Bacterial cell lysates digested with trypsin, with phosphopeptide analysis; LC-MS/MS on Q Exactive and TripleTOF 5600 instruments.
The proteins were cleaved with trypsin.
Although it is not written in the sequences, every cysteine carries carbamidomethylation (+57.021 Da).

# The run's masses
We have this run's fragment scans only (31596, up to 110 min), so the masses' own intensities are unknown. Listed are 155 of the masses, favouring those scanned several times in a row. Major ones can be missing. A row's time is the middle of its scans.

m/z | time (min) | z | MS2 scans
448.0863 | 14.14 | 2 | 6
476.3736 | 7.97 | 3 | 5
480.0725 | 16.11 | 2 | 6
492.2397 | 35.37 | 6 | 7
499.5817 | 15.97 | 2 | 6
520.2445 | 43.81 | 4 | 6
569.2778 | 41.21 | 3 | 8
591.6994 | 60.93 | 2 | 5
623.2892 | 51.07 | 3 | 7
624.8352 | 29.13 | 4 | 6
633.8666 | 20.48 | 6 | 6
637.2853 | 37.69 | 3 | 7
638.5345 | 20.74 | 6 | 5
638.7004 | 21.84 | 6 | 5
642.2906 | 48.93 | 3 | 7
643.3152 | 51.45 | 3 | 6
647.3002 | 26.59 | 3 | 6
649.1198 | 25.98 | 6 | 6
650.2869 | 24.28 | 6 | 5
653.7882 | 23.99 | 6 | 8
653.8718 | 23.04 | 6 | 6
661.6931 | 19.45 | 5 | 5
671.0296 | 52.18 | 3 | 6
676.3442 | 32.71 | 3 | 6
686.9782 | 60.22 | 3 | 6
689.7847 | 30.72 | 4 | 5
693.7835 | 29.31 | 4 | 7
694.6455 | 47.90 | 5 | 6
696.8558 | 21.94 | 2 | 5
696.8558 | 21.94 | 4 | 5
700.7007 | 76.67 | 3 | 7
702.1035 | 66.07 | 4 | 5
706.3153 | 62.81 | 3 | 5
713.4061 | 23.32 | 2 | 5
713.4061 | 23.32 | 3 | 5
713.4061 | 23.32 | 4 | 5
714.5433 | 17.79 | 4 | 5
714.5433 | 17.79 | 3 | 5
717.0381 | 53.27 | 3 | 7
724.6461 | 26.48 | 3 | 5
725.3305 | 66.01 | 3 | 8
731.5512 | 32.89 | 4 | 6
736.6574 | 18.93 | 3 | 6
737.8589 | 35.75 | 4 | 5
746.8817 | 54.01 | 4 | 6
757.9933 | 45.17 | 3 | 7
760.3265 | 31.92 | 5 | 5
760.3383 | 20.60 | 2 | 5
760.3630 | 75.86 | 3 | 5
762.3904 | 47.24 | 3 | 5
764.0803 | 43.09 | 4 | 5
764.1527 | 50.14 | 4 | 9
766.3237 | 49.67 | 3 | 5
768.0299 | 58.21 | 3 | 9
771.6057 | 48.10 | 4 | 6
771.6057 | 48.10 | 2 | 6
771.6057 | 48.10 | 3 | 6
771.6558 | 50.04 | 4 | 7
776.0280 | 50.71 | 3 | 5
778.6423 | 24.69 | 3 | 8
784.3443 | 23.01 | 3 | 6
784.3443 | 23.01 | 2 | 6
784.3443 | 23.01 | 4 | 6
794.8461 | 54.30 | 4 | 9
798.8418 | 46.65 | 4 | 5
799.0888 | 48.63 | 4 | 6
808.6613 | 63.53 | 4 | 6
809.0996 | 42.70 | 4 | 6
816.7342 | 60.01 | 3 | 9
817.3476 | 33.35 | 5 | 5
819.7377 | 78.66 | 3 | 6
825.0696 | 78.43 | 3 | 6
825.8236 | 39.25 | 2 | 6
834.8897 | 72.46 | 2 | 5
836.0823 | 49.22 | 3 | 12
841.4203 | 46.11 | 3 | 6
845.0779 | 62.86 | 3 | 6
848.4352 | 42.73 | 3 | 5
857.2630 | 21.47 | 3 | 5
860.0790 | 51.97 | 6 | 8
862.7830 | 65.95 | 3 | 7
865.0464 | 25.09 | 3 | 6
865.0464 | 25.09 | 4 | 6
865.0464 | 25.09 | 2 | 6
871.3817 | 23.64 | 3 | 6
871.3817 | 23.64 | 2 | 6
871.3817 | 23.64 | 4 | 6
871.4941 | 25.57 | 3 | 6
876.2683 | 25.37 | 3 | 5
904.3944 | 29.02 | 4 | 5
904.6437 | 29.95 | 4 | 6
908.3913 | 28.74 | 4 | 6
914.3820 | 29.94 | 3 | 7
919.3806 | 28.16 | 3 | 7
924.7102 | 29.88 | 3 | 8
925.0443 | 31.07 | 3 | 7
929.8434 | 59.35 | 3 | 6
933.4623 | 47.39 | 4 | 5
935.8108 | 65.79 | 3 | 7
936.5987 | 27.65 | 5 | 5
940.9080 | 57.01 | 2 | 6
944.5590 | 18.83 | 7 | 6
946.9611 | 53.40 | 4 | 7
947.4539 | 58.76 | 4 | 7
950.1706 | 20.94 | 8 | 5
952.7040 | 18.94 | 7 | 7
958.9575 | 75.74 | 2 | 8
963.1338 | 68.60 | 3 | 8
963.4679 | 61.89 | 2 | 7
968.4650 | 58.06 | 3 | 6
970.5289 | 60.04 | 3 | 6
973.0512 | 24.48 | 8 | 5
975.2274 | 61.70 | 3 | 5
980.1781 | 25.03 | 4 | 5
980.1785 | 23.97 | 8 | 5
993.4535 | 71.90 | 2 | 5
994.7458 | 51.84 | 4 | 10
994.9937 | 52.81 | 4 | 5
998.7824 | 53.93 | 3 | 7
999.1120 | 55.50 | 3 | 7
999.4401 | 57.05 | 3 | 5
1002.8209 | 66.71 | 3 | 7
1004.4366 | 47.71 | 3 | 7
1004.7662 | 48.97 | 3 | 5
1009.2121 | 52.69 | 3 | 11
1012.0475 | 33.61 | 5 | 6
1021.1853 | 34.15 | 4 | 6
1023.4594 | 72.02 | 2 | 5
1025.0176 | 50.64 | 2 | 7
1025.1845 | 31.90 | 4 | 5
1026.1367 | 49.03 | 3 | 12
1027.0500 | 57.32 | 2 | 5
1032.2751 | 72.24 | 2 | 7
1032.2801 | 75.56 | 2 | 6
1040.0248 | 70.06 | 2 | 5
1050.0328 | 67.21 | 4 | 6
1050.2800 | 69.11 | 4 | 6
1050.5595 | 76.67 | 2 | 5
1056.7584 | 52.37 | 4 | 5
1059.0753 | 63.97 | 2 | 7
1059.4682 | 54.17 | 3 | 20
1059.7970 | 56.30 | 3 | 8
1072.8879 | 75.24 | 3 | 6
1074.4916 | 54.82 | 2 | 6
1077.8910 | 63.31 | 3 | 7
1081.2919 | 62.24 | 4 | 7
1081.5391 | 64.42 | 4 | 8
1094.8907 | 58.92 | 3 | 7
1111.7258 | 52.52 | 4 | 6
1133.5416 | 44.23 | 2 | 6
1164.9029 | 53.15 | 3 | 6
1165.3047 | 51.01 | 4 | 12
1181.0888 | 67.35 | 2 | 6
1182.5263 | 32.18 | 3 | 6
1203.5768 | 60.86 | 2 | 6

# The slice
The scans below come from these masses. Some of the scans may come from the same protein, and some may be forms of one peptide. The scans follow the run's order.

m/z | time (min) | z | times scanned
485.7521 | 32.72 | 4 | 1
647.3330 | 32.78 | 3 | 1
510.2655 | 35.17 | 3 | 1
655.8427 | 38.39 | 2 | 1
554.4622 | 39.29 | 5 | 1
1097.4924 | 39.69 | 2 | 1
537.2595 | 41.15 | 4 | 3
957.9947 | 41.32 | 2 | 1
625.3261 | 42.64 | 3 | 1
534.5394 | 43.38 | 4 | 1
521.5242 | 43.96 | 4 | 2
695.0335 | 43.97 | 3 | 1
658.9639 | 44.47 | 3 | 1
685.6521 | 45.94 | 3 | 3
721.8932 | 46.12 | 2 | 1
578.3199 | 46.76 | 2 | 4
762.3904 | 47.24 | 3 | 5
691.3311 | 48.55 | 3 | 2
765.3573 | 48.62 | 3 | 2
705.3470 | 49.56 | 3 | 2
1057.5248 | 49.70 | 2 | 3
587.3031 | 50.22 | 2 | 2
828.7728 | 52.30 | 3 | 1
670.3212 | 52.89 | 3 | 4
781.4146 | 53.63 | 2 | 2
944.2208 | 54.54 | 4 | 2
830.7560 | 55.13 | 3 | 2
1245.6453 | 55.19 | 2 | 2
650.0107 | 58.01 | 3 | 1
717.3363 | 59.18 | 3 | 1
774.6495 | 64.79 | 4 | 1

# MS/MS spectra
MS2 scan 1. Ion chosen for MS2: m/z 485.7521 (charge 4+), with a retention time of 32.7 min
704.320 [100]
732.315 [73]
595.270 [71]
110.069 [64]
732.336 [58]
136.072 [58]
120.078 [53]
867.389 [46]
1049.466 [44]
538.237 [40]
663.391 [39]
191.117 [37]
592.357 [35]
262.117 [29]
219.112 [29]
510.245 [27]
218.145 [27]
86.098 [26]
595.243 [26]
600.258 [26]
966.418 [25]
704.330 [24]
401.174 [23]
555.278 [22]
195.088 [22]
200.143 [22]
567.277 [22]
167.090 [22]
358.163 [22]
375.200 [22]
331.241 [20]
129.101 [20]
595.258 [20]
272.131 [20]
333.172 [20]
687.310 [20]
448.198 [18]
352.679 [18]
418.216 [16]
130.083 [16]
Likeliest peptide: DREHGHYATPIAFNLAK (prob. 99%)
Peaks accounted for: 704.320 a6, 732.315 b6, 110.069 imm(H), 120.078 imm(F), 1049.466 b9-H2O, 538.237 b4, 663.391 y6, 191.117 int(AF-CO), 592.357 y5, 262.117 int(FN), 219.112 int(AF), 510.245 a4, 218.145 y2, 86.098 imm(L/I), 966.418 b8, 401.174 b3, 195.088 int(HG), 200.143 y2-H2O, 167.090 int(HG-CO), 358.163 b6-NH3++, 375.200 int(FNL), 331.241 y3, 129.101 y1-H2O, 595.258 b5, 272.131 b2, 448.198 b7++, 130.083 y1-NH3

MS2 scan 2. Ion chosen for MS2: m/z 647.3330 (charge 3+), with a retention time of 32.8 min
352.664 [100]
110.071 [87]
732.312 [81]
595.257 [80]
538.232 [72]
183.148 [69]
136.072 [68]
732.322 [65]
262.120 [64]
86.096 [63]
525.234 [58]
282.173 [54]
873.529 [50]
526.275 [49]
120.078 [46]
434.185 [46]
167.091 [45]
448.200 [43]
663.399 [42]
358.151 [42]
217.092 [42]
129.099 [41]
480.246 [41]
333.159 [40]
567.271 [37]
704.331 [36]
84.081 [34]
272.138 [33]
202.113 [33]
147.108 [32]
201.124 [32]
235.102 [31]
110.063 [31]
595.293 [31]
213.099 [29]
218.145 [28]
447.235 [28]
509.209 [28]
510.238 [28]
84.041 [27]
The same neutral mass as scan 1, in a different charge state and at about the same time. Shared peaks include that scan's b2, b4, b5, b6, b7++, y2 and y6.
Likeliest peptide: DREHGHYATPIAFNLAK (prob. 99%)
Peaks accounted for: 110.071 imm(H), 595.257 b5, 538.232 b4, 732.322 b6, 86.096 imm(L/I), 525.234 b9-H2O++, 873.529 y8, 448.200 b7++, 663.399 y6, 358.151 b6-NH3++, 333.159 int(AFN), 567.271 a5, 704.331 a6, 84.081 imm(K-NH3), 272.138 b2, 147.108 y1, 201.124 y2-NH3, 218.145 y2, 510.238 a4

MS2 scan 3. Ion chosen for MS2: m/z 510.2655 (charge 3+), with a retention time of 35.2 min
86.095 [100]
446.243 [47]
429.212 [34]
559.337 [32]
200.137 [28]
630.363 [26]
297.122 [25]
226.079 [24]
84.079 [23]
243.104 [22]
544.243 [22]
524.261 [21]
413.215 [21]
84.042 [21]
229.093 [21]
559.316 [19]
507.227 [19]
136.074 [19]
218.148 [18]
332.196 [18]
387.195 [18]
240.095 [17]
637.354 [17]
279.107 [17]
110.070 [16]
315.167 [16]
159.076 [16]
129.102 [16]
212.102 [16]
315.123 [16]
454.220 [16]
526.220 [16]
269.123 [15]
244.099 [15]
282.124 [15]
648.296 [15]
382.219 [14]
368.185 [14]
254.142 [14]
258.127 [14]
Likeliest peptide: ASAENALNQAINNAK (prob. 90%); else ASAENALNQALNNAK (prob. 10%)
The I/L forms fit the peaks equally well.
Peaks accounted for under the best match: 86.095 imm(L/I), 446.243 y4, 429.212 y4-NH3, 630.363 y6, 84.079 imm(K-NH3), 544.243 b6, 413.215 int(NALN), 84.042 imm(E-H2O), 559.316 y5, 218.148 y2, 332.196 y3, 315.167 y3-NH3, 159.076 b2, 129.102 y1-H2O, 212.102 b3-H2O, 526.220 b6-H2O

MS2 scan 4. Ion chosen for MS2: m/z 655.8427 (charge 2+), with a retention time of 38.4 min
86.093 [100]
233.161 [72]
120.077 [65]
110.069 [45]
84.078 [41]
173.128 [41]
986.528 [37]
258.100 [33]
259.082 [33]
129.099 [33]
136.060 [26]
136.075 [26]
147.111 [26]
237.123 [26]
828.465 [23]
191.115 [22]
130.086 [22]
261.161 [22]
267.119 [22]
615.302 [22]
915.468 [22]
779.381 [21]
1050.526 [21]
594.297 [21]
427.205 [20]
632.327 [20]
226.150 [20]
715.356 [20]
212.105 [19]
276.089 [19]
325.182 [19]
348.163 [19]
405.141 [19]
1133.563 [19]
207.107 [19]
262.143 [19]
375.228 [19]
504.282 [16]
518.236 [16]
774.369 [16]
Likeliest peptide: IFASIM(ox)QEIDK (prob. 99%)
Peaks accounted for: 86.093 imm(L/I), 233.161 a2, 986.528 y9-CH4SO, 147.111 y1, 828.465 y7-CH4SO, 130.086 y1-NH3, 261.161 b2, 615.302 y5-NH3, 779.381 y6, 1050.526 y9, 632.327 y5, 348.163 int(SIM(ox)), 262.143 y2, 375.228 y3, 504.282 y4, 518.236 int(IM(ox)QE)

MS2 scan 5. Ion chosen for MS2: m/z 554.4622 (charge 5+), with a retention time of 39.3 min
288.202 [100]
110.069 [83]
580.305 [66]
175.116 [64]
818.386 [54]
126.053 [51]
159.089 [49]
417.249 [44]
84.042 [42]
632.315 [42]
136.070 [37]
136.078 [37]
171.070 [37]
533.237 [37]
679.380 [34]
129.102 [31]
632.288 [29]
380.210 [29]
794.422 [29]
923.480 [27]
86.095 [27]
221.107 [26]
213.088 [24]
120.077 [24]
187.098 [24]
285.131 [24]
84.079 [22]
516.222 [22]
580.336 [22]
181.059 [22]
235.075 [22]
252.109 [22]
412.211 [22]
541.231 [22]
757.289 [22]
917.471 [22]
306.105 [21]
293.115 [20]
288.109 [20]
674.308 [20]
Likeliest peptide: ESQDYM(ox)HFLLHNEGKEDVYEIR (prob. 90%)
Peaks accounted for: 288.202 y2, 110.069 imm(H), 580.305 y4, 175.116 y1, 417.249 y3, 84.042 imm(E-H2O), 136.078 imm(Y), 679.380 y5, 632.288 b10-NH3++, 794.422 y6, 923.480 y7, 86.095 imm(L/I), 84.079 imm(K-NH3)

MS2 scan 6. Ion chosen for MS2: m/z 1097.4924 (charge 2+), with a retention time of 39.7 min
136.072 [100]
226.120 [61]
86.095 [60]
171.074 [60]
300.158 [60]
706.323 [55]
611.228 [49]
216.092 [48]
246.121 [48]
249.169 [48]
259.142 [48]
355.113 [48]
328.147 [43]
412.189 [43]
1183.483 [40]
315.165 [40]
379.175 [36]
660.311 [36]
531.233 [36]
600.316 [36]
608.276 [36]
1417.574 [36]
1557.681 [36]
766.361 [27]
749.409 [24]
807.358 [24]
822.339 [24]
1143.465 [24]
Likeliest peptide: DAIYSGAVAYCSETCLNDKG (prob. 90%)
Peaks accounted for: 86.095 imm(L/I), 300.158 b3, 706.323 y6, 1183.483 y10, 315.165 int(SGAV), 660.311 b7-H2O, 1417.574 y12, 807.358 y7

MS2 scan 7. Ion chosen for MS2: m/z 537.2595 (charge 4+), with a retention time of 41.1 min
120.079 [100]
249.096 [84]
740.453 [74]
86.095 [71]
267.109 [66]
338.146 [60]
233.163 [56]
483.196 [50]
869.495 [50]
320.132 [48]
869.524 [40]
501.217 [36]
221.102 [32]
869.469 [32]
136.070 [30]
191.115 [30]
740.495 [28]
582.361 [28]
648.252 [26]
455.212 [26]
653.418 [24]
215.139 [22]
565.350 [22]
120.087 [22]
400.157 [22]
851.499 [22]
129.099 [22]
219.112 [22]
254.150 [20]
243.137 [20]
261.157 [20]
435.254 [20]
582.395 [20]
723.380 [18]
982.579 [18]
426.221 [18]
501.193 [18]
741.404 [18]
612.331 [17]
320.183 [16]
Likeliest peptide: EHAYM(ox)LSAFIESAPRT(ph)VK (prob. 35%)
Peaks accounted for: 120.079 imm(F), 249.096 b2-H2O, 740.453 y7-H3PO4, 86.095 imm(L/I), 267.109 b2, 338.146 b3, 233.163 int(FI-CO), 483.196 b4-H2O, 869.495 y8-H3PO4, 320.132 b3-H2O, 501.217 b4, 191.115 int(AF-CO), 582.361 y5-H3PO4, 648.252 b5, 653.418 y6-H3PO4, 215.139 int(IE-CO), 129.099 y1-H2O, 219.112 int(AF), 243.137 int(IE), 261.157 int(FI), 435.254 y8-H3PO4++, 982.579 y9-H3PO4

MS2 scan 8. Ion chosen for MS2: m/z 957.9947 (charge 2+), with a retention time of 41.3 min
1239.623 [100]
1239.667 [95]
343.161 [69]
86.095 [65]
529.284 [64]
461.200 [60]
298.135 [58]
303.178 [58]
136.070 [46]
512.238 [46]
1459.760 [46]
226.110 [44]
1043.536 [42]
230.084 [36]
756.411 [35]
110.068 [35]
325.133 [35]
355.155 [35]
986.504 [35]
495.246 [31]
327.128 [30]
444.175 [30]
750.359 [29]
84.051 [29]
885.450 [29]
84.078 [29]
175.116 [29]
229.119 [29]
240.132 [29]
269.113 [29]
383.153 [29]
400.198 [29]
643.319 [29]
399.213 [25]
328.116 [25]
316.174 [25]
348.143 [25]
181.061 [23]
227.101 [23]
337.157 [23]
Likeliest peptide: LNDLGYPVGTELNPEQR (prob. 99%)
Peaks accounted for: 1239.623 y11, 343.161 b3, 86.095 imm(L/I), 529.284 y4, 303.178 y2, 512.238 y4-NH3, 1459.760 y13, 1043.536 y9, 756.411 y6, 986.504 y8, 495.246 b5-H2O, 885.450 y7, 175.116 y1, 229.119 int(DL), 643.319 y5, 227.101 int(PE)

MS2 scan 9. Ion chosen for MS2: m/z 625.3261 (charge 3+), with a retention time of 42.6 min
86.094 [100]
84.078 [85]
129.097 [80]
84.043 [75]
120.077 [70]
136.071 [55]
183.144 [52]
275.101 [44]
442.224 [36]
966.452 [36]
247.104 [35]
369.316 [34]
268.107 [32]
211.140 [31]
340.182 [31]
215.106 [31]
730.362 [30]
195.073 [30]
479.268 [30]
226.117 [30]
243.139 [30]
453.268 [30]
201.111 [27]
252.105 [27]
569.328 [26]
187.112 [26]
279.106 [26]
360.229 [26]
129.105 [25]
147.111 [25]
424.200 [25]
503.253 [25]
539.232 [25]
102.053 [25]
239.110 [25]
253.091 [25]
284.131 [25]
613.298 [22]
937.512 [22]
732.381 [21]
Likeliest peptide: NKPIEYQM(ox)YLVFANK (prob. 90%)
Peaks accounted for: 86.094 imm(L/I), 84.078 imm(K-NH3), 84.043 imm(E-H2O), 479.268 y4, 226.117 b2-NH3, 243.139 b2, 453.268 b4, 129.105 y1-H2O, 147.111 y1, 102.053 imm(E), 937.512 y8-CH4SO

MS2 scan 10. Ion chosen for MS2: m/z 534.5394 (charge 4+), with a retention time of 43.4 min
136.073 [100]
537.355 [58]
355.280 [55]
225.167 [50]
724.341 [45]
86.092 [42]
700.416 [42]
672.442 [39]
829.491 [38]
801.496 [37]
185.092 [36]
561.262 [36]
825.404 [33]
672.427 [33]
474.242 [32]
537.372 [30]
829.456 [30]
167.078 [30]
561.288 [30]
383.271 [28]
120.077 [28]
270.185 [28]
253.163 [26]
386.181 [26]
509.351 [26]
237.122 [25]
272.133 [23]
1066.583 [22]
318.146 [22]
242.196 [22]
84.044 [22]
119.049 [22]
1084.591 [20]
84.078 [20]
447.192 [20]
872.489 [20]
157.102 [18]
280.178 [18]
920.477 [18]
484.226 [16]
Likeliest peptide: RLIPGYEAPSILTYSANNR (prob. 99%)
Peaks accounted for: 537.355 b5, 355.280 a3, 724.341 y6, 700.416 b6, 185.092 int(PS), 561.262 y5, 825.404 y7, 672.427 a6, 474.242 y4, 829.456 b7, 561.288 y10-NH3++, 383.271 b3, 270.185 b2, 253.163 b2-NH3, 386.181 y3-NH3, 509.351 a5, 272.133 y2-NH3, 1066.583 b10-H2O, 318.146 int(PGY), 242.196 a2, 84.044 imm(E-H2O), 1084.591 b10, 447.192 int(PGYE), 920.477 y8-H2O

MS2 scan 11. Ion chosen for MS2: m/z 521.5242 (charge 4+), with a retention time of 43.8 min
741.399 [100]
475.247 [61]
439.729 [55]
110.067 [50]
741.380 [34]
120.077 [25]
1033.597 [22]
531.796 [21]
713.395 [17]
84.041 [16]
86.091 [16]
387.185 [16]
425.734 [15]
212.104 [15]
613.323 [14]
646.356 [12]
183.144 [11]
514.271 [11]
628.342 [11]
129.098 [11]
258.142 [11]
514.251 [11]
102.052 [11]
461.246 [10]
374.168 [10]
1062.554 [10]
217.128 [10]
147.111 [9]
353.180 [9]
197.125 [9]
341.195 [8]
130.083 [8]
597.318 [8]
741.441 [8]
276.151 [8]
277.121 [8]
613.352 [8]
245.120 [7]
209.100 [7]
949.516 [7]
Likeliest peptide: DRIEVQHALMPFELQEK (prob. 99%)
Peaks accounted for: 475.247 b8++, 439.729 b7++, 741.380 b6, 531.796 b9++, 713.395 a6, 387.185 y3-NH3, 613.323 b5, 646.356 y5, 514.271 b4, 628.342 y5-H2O, 258.142 y2-H2O, 102.052 imm(E), 374.168 int(PFE), 1062.554 b9, 147.111 y1, 130.083 y1-NH3, 597.318 b10++, 276.151 y2, 277.121 int(FE), 209.100 int(HA), 949.516 b8

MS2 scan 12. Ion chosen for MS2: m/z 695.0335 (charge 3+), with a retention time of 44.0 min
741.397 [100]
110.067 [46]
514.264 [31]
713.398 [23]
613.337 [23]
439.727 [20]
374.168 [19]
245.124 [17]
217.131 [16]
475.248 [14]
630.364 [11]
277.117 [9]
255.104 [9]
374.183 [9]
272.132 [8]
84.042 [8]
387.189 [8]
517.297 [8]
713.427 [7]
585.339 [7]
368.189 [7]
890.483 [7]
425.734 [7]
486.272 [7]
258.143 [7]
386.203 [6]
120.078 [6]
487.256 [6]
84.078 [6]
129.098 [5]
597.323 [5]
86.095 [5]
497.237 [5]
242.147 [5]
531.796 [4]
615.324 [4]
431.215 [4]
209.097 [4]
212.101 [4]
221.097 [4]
Same neutral mass as scan 11, at another charge and at about the same time. Shared peaks include that scan's b4, b5, b6, b7++, b8++, b9++ and b10++.
Likeliest peptide: DRIEVQHALMPFELQEK (prob. 99%)
Peaks accounted for: 741.397 b6, 514.264 b4, 713.398 a6, 613.337 b5, 439.727 b7++, 374.168 int(PFE), 475.248 b8++, 277.117 int(FE), 255.104 b2-NH3, 272.132 b2, 387.189 y3-NH3, 517.297 y4, 585.339 a5, 368.189 b3-NH3, 890.483 y7, 486.272 a4, 258.143 y2-H2O, 386.203 y3-H2O, 487.256 int(PFEL), 597.323 b10++, 86.095 imm(L/I), 497.237 b4-NH3, 242.147 int(LQ), 531.796 b9++, 615.324 int(PFELQ), 431.215 b7-NH3++

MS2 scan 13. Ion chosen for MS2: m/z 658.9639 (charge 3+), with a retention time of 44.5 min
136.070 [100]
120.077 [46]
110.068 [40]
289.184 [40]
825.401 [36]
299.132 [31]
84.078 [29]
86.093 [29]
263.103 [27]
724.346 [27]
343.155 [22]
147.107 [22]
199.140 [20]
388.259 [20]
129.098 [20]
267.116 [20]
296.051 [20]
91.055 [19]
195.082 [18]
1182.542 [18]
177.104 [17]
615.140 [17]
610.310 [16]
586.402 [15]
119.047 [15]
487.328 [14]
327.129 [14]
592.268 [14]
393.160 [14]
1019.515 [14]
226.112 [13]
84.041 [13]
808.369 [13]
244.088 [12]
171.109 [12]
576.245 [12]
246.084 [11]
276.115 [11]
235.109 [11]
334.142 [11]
Likeliest peptide: YYGFFDYGHTNFSNSR (prob. 90%)
Peaks accounted for: 825.401 y7, 299.132 a2, 724.346 y6, 1182.542 y10, 610.310 y5, 327.129 b2, 592.268 y5-H2O, 1019.515 y9, 808.369 y7-NH3

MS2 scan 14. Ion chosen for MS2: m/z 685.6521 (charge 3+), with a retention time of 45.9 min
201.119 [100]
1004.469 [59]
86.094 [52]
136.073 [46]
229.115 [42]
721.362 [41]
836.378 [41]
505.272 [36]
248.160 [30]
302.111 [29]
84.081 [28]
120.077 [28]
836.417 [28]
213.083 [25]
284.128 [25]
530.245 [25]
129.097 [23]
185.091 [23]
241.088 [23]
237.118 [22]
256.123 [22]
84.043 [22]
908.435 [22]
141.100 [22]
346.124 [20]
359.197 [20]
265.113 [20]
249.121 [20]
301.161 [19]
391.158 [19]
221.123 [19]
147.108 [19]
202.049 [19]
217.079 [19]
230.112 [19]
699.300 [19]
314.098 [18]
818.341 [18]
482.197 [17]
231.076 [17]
Likeliest peptide: DIAM(ox)TFAGIDPADSEEQTK (prob. 90%)
Peaks accounted for: 201.119 a2, 1004.469 y9, 86.094 imm(L/I), 229.115 b2, 721.362 y6, 836.378 y7, 505.272 y4, 248.160 y2, 84.081 imm(K-NH3), 284.128 int(DPA), 530.245 b5-H2O, 346.124 int(SEE), 359.197 y3-NH3, 147.108 y1, 818.341 y7-H2O

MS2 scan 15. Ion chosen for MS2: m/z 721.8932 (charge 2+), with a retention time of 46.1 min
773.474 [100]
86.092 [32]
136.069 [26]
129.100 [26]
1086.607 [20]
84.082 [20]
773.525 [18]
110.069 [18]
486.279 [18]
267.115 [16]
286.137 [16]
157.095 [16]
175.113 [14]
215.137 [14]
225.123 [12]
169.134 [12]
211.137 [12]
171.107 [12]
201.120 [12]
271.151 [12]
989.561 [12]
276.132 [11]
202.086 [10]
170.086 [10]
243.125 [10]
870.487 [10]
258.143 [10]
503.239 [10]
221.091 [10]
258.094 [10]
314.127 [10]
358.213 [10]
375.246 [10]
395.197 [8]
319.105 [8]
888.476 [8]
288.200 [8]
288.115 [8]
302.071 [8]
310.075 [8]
Likeliest peptide: GVEAPTDPLFQIR (prob. 99%)
Peaks accounted for: 773.474 y6, 86.092 imm(L/I), 129.100 a2, 1086.607 y9, 486.279 y8-H2O++, 286.137 b3, 157.095 b2, 175.113 y1, 989.561 y8, 276.132 int(FQ), 870.487 y7-H2O, 258.143 a3, 314.127 int(PTD), 358.213 int(PLF), 888.476 y7, 288.200 y2

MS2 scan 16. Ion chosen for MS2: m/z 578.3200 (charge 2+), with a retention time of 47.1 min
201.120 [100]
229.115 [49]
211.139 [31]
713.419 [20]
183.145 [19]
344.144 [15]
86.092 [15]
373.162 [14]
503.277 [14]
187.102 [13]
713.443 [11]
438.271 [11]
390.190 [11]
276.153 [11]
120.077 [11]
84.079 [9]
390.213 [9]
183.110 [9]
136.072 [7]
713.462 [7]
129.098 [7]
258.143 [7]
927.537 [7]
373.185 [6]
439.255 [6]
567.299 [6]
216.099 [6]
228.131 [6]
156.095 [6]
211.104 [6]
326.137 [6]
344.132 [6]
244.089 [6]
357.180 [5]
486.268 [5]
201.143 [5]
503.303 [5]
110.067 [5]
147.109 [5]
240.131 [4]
Likeliest peptide: DLDVPLLNEK (prob. 99%)
Peaks accounted for: 201.120 a2, 229.115 b2, 211.139 int(PL), 713.419 y6, 183.145 int(PL-CO), 344.144 b3, 373.162 y3-NH3, 503.277 y4, 438.271 int(PLLN), 390.190 y3, 276.153 y2, 84.079 imm(K-NH3), 129.098 y1-H2O, 258.143 y2-H2O, 927.537 y8, 216.099 int(NE-CO), 228.131 int(LN), 211.104 b2-H2O, 326.137 b3-H2O, 244.089 int(NE), 486.268 y4-NH3, 147.109 y1

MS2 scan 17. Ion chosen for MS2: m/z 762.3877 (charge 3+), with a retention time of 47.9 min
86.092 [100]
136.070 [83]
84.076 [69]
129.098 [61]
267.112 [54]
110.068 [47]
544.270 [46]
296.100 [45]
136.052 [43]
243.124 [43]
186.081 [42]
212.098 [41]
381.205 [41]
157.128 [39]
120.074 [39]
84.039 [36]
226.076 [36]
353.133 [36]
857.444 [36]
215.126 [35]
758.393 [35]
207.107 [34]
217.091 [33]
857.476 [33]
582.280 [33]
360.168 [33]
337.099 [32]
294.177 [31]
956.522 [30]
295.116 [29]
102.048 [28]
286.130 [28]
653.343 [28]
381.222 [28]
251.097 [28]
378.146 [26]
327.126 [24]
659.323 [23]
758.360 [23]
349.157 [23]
Likeliest peptide: ALVGQDSSLENQSVVVDYSFK (prob. 90%)
Peaks accounted for: 129.098 y1-H2O, 544.270 y4, 381.205 y3, 157.128 a2, 857.444 y7, 294.177 y2, 956.522 y8, 653.343 b7-H2O, 659.323 y5, 758.360 b8

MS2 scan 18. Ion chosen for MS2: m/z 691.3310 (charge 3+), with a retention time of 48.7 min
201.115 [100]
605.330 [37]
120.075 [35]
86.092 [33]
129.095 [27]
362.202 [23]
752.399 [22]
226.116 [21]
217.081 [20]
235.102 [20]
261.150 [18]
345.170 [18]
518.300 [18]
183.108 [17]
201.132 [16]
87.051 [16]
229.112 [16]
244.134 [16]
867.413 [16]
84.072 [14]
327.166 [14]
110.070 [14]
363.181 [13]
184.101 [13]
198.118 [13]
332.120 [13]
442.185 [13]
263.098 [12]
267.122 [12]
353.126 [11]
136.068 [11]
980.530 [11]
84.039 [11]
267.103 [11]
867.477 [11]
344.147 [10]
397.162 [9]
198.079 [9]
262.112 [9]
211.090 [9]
Likeliest peptide: DIDTGNGGFNTLDFSGVTNK (prob. 90%)
Peaks accounted for: 201.115 a2, 605.330 y6, 362.202 y3, 752.399 y7, 217.081 int(DT), 261.150 y2, 345.170 y3-NH3, 518.300 y5, 229.112 b2, 244.134 y2-NH3, 867.413 y8, 980.530 y9, 344.147 b3

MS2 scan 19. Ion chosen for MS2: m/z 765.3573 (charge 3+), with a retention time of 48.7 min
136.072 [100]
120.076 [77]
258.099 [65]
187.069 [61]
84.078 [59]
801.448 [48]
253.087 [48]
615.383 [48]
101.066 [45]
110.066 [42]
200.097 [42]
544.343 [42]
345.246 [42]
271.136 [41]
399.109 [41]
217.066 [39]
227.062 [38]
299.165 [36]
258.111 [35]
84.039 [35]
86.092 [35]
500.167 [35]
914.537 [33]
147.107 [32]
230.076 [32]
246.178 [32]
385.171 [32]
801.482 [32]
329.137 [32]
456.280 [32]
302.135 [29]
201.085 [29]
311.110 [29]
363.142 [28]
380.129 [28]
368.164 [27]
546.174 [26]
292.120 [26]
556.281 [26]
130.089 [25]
Likeliest peptide: EDDGFYM(ox)SAGYQIGEAAQVVK (prob. 90%)
Peaks accounted for: 84.078 imm(K-NH3), 801.448 y8, 615.383 y6, 544.343 y5, 345.246 y3, 271.136 int(AAQ), 399.109 b4-H2O, 227.062 b2-H2O, 299.165 int(QIG), 258.111 int(GEA), 914.537 y9, 246.178 y2, 456.280 y4-NH3, 368.164 int(GFY), 546.174 b5-H2O, 130.089 y1-NH3

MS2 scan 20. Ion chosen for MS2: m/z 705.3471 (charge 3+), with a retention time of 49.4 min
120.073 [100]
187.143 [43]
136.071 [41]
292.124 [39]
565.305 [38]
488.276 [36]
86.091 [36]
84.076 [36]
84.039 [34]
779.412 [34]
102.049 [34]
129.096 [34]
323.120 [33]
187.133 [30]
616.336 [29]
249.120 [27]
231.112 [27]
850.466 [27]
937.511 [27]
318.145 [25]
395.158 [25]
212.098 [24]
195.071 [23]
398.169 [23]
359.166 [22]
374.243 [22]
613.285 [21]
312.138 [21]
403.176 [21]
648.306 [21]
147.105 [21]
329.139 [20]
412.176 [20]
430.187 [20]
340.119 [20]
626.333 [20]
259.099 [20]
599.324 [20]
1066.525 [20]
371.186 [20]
Likeliest peptide: TLQTEAQEFESAYQNNLK (prob. 90%)
Peaks accounted for: 187.143 a2, 488.276 y4, 779.412 y6, 616.336 y5, 850.466 y7, 937.511 y8, 374.243 y3, 626.333 b6-H2O, 599.324 y5-NH3, 1066.525 y9

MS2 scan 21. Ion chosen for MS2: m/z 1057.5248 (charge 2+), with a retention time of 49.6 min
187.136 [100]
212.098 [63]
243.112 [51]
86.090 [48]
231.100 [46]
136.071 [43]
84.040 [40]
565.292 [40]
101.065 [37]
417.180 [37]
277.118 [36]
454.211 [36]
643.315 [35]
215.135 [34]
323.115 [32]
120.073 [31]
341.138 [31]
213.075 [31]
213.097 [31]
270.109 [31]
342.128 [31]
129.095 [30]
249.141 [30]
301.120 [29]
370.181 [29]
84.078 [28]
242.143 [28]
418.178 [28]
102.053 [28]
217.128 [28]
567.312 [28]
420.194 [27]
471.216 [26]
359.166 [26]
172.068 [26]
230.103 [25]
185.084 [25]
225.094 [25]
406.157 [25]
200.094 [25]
Likeliest peptide: TLQTEAQEFESAYQNNLK (prob. 60%)
Peaks accounted for: 215.135 b2, 84.078 imm(K-NH3), 102.053 imm(E)

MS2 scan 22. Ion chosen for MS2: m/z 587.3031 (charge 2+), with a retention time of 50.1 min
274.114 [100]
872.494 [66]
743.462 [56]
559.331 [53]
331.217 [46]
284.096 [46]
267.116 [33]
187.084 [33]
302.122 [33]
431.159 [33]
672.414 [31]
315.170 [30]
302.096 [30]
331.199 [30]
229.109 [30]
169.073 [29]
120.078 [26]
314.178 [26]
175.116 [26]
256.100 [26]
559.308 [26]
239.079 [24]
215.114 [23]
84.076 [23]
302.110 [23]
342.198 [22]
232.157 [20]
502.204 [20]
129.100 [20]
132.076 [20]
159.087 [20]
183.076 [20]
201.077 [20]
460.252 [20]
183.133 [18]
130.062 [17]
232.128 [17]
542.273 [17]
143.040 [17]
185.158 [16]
Likeliest peptide: DWEALVEVGR (prob. 99%)
Peaks accounted for: 274.114 a2, 872.494 y8, 743.462 y7, 559.331 y5, 331.217 y3, 284.096 b2-H2O, 431.159 b3, 672.414 y6, 314.178 y3-NH3, 175.116 y1, 215.114 y2-NH3, 302.110 b2, 502.204 b4, 460.252 y4, 542.273 y5-NH3

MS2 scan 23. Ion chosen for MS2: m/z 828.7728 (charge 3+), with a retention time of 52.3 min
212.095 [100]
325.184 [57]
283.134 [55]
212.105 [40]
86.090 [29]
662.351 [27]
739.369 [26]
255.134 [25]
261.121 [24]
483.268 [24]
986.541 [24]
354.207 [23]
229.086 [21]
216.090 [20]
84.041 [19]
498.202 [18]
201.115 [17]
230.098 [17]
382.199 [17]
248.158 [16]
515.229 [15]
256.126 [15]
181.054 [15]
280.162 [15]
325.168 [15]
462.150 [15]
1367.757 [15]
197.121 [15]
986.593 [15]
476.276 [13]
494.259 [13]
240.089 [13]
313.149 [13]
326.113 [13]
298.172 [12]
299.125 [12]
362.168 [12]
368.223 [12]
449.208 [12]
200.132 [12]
Likeliest peptide: TNNNAQIM(ox)LTPGGAVPNIWIDTK (prob. 90%)
Peaks accounted for: 662.351 y5, 739.369 b7-NH3, 986.541 y8, 216.090 b2, 498.202 b5-NH3, 248.158 y2, 515.229 b5, 1367.757 y13, 476.276 y4

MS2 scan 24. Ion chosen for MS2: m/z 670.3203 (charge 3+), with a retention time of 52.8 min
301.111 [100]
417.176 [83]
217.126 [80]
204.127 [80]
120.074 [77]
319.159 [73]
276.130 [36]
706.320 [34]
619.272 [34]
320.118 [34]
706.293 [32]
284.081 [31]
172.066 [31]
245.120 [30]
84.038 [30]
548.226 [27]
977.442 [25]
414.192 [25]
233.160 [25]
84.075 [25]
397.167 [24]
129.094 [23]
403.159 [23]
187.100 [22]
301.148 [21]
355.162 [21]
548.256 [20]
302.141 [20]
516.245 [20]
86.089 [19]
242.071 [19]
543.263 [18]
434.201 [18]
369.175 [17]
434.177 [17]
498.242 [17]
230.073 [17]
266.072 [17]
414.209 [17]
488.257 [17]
Likeliest peptide: NGELFQVPFGDVSANDDGK (prob. 99%)
Peaks accounted for: 301.111 b3, 417.176 y4-NH3, 204.127 y2, 319.159 y3, 276.130 int(FQ), 619.272 y6, 320.118 int(FGD), 706.293 y7, 284.081 b3-NH3, 172.066 b2, 548.226 y5, 977.442 y10, 414.192 b4, 397.167 b4-NH3, 187.100 y2-NH3, 301.148 y3-H2O, 302.141 y3-NH3, 516.245 int(PFGDV), 543.263 b5-H2O, 434.177 y4, 230.073 int(ND)

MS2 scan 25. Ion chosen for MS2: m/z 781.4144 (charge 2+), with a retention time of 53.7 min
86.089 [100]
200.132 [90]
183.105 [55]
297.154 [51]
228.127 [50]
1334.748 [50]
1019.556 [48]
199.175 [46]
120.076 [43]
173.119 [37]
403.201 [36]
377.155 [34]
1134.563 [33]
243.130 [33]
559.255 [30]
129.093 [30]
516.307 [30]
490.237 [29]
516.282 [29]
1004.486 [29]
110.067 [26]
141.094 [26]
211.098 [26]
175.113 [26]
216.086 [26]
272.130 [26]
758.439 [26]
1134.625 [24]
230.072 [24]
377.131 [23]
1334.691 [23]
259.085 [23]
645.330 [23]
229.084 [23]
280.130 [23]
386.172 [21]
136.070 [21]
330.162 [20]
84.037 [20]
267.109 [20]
Likeliest peptide: NISIDNFLEINNR (prob. 50%); else NISLDNFLEINNR (prob. 50%)
The I/L forms fit the peaks equally well.
Peaks accounted for under the best match: 200.132 a2, 297.154 b3-H2O, 228.127 b2, 1019.556 y8, 403.201 y3, 1134.563 y9, 559.255 y9-NH3++, 516.282 y4, 175.113 y1, 272.130 y2-NH3, 758.439 y6, 1334.691 y11, 645.330 y5, 386.172 y3-NH3

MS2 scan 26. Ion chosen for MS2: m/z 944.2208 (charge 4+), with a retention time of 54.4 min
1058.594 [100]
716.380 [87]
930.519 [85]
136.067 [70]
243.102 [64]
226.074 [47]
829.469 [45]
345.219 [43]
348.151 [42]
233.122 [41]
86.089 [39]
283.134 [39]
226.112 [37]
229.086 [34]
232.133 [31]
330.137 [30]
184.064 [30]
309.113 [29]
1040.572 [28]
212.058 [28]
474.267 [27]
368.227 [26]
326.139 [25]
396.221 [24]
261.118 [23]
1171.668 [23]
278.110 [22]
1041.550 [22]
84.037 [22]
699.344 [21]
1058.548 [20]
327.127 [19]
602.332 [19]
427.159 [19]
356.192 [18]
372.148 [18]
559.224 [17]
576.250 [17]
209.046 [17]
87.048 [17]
Likeliest peptide: NNPYSPQGIETNYYLNQNSYNQIQTINKELGR (prob. 90%)
Peaks accounted for: 1058.594 y9, 716.380 y6, 930.519 y8, 243.102 int(NQ), 829.469 y7, 345.219 y3, 348.151 int(PYS), 233.122 int(PY-CO), 283.134 int(PQG), 226.112 int(PQ), 229.086 b2, 232.133 y2, 330.137 int(QNS), 309.113 b3-NH3, 1040.572 y9-H2O, 212.058 b2-NH3, 474.267 y4, 326.139 b3, 396.221 int(PQGI), 261.118 int(PY), 1171.668 y10, 278.110 int(NY), 1041.550 y9-NH3, 699.344 y6-NH3, 1058.548 y18-NH3++, 327.127 int(YY), 602.332 y5, 356.192 int(LNQ), 559.224 b5-NH3, 576.250 b5

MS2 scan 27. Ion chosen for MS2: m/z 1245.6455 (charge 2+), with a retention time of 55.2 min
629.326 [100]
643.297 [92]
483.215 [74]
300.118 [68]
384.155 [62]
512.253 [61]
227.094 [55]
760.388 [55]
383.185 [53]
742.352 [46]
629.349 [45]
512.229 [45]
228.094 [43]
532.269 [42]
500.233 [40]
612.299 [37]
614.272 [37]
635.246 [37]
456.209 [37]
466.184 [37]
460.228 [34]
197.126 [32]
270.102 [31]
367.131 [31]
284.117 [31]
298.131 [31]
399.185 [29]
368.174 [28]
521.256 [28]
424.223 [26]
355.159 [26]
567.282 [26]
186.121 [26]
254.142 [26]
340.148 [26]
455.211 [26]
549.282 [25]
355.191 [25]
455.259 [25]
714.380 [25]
Likeliest peptide: TTDVTGSITLPEGVEMVMPGDNVK (prob. 60%)
Peaks accounted for: 629.326 y6, 483.215 int(PGDNV), 300.118 b3-H2O, 384.155 int(PGDN), 760.388 y7, 742.352 y7-H2O, 512.229 int(PEGVE), 532.269 y5, 500.233 b5-H2O, 612.299 y6-NH3, 399.185 b4-H2O

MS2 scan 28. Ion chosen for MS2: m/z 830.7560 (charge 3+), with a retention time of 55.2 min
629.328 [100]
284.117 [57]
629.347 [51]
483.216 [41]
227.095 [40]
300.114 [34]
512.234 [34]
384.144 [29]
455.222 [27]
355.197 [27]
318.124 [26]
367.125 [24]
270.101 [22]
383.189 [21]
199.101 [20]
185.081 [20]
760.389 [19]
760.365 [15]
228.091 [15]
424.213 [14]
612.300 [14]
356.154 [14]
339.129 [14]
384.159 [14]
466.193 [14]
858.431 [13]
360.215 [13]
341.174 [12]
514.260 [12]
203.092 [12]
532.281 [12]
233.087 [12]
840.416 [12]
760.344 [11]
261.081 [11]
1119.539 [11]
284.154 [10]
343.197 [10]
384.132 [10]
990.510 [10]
Likeliest peptide: TTDVTGSITLPEGVEMVMPGDNVK (prob. 90%)
Peaks accounted for: 629.328 y6, 300.114 b3-H2O, 512.234 int(PEGVE), 318.124 b3, 760.365 y7, 612.300 y6-NH3, 384.159 int(PGDN), 858.431 y16++, 360.215 y3, 514.260 y5-H2O, 532.281 y5, 1119.539 y10, 343.197 y3-NH3, 990.510 y9

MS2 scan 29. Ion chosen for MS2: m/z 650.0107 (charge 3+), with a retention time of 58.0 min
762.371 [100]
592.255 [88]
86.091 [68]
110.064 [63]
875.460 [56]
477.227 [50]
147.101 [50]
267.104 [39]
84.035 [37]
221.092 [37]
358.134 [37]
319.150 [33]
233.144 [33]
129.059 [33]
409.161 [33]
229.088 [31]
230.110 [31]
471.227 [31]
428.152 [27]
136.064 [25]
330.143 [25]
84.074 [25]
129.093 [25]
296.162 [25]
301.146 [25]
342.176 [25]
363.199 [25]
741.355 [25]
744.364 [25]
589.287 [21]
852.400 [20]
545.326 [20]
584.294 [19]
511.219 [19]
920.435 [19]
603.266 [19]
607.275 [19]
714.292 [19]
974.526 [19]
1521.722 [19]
Likeliest peptide: DNQLIGYGLVIGLN(deam)GTGDK (prob. 99%)
Peaks accounted for: 762.371 y8, 592.255 y6, 875.460 y9, 477.227 y5, 221.092 int(GY), 358.134 b3, 319.150 y3, 230.110 y5-H2O++, 471.227 b4, 330.143 a3, 301.146 y3-H2O, 744.364 y8-H2O, 584.294 b5, 974.526 b9

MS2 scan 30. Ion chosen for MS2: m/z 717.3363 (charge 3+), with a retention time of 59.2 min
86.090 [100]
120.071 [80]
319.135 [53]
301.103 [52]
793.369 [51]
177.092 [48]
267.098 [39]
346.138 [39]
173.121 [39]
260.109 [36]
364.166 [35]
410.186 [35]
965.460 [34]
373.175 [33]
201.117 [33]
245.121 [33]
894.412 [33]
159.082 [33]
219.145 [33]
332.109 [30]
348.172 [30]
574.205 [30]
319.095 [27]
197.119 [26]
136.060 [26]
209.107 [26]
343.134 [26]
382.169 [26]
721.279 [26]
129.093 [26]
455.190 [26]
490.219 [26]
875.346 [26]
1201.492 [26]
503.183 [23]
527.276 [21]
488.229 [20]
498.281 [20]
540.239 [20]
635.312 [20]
Likeliest peptide: ASCWSFFSLVATGNCSVEK (prob. 90%)
Peaks accounted for: 301.103 b3-H2O, 793.369 y7, 965.460 y9, 894.412 y8, 159.082 b2, 332.109 int(GNC), 574.205 b5-H2O, 721.279 b6-H2O

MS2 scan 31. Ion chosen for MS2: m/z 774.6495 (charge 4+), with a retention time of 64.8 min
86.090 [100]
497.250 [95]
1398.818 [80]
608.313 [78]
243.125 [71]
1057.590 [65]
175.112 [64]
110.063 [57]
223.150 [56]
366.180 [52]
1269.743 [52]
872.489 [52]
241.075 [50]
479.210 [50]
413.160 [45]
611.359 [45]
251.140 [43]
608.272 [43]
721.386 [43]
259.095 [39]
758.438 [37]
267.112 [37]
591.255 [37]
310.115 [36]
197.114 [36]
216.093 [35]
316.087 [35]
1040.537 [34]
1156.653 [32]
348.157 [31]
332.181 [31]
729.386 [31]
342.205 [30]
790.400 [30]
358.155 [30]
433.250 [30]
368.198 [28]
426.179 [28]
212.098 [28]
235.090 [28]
Likeliest peptide: HIDNQISQESVDSMIEIVNANFSLVHR (prob. 90%)
Peaks accounted for: 1398.818 y12, 1057.590 y9, 223.150 a2, 366.180 b3, 1269.743 y11, 872.489 y7, 611.359 y5, 608.272 b5, 721.386 b6, 758.438 y6, 591.255 b5-NH3, 1040.537 y9-NH3, 1156.653 y10, 348.157 b3-H2O, 342.205 int(EIV), 790.400 b7-H2O

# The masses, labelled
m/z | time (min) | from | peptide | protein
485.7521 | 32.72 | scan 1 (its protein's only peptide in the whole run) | DREHGHYATPIAFNLAK | argS (rests on one peptide)
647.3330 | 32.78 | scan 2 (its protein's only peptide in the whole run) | DREHGHYATPIAFNLAK | argS (rests on one peptide)
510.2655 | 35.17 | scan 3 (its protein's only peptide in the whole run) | ASAENALNQAINNAK | oipA (rests on one peptide)
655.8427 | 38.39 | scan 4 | IFASIM(ox)QEIDK | a variant or close relative of Neuraminyllactose-binding hemagglutinin (A0A1Q4MYX9)
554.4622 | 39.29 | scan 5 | ESQDYM(ox)HFLLHNEGKEDVYEIR | frdA
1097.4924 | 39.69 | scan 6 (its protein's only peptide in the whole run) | DAIYSGAVAYCSETCLNDKG | Prokaryotic metallothionein family protein (A0A2T6T3T8) (rests on one peptide)
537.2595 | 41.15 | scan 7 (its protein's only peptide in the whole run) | EHAYM(ox)LSAFIESAPRT(ph)VK (only a guess) | LTA synthase family protein (A0AAE7TQY0), if the peptide is right (rests on one peptide)
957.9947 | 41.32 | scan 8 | LNDLGYPVGTELNPEQR | a variant or close relative of rpoA
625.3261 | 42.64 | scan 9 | NKPIEYQM(ox)YLVFANK | a variant or close relative of Catalase-related peroxidase (A0A7K1P2E8)
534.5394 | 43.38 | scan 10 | RLIPGYEAPSILTYSANNR | glnA
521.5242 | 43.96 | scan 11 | DRIEVQHALMPFELQEK | frdA
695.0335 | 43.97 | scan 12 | DRIEVQHALMPFELQEK | frdA
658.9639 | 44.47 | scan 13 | YYGFFDYGHTNFSNSR | Outer membrane protein (A0A7K1NZG1)
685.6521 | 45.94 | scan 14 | DIAM(ox)TFAGIDPADSEEQTK | a variant or close relative of frdA
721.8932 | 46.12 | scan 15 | GVEAPTDPLFQIR | Catalase-related peroxidase (A0A7K1P2E8)
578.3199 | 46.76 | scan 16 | DLDVPLLNEK | Catalase-related peroxidase (A0A7K1P2E8)
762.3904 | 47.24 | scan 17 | ALVGQDSSLENQSVVVDYSFK | rpoA
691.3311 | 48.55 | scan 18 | DIDTGNGGFNTLDFSGVTNK | vacA
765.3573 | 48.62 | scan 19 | EDDGFYM(ox)SAGYQIGEAAQVVK | a variant or close relative of babB
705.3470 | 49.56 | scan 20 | TLQTEAQEFESAYQNNLK | M3 family oligoendopeptidase (A0A7K1NZH6)
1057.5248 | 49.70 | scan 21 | TLQTEAQEFESAYQNNLK (uncertain) | M3 family oligoendopeptidase (A0A7K1NZH6), if the peptide is right
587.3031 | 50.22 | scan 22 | DWEALVEVGR | frxA
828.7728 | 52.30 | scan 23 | TNNNAQIM(ox)LTPGGAVPNIWIDTK | Band 7 domain-containing protein (A0A024C3S1)
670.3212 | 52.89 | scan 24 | NGELFQVPFGDVSANDDGK | Outer membrane protein (A0A7K1NZG1)
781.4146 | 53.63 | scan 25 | NISIDNFLEINNR (I or L uncertain) | vacA
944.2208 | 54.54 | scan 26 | NNPYSPQGIETNYYLNQNSYNQIQTINKELGR | a variant or close relative of babB
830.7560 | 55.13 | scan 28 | TTDVTGSITLPEGVEMVMPGDNVK | tuf
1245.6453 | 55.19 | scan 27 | TTDVTGSITLPEGVEMVMPGDNVK (uncertain) | tuf, if the peptide is right
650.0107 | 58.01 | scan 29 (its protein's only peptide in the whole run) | DNQLIGYGLVIGLN(deam)GTGDK | flgI (rests on one peptide)
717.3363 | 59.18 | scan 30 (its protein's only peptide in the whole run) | ASCWSFFSLVATGNCSVEK | TRL-like family protein (A0AAE7TQZ6) (rests on one peptide)
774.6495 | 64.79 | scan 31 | HIDNQISQESVDSMIEIVNANFSLVHR | M3 family oligoendopeptidase (A0A7K1NZH6)

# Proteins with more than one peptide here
- Scans 5, 11, 12 and 14: 3 peptides of Fumarate reductase flavoprotein subunit (frdA, O06913) or of its close relatives.
- Scans 8 and 17: 2 peptides of DNA-directed RNA polymerase subunit alpha (rpoA, Q9ZJT5) or of its close relatives.
- Scans 9, 15 and 16: 3 peptides of Catalase-related peroxidase (F7218_07725, A0A7K1P2E8) or of its close relatives.
- Scans 13 and 24: 2 peptides of Outer membrane protein (F7218_02955, A0A7K1NZG1). These scans cover residues 86-104 and 176-191 of its 388 residues.
- Scans 18 and 25: 2 peptides of Vacuolating cytotoxin autotransporter (vacA, A0A286P1C3). These scans cover residues 194-206 and 516-535 of its 1296 residues.
- Scans 19 and 26: 2 peptides of Adhesin-binding fucosylated histo-blood group antigen (babB, Q7WV77) or of its close relatives.
- Scans 20 and 31: 2 peptides of M3 family oligoendopeptidase (F7218_01730, A0A7K1NZH6). These scans cover residues 24-41 and 239-265 of its 578 residues. Scan 21 may belong here too.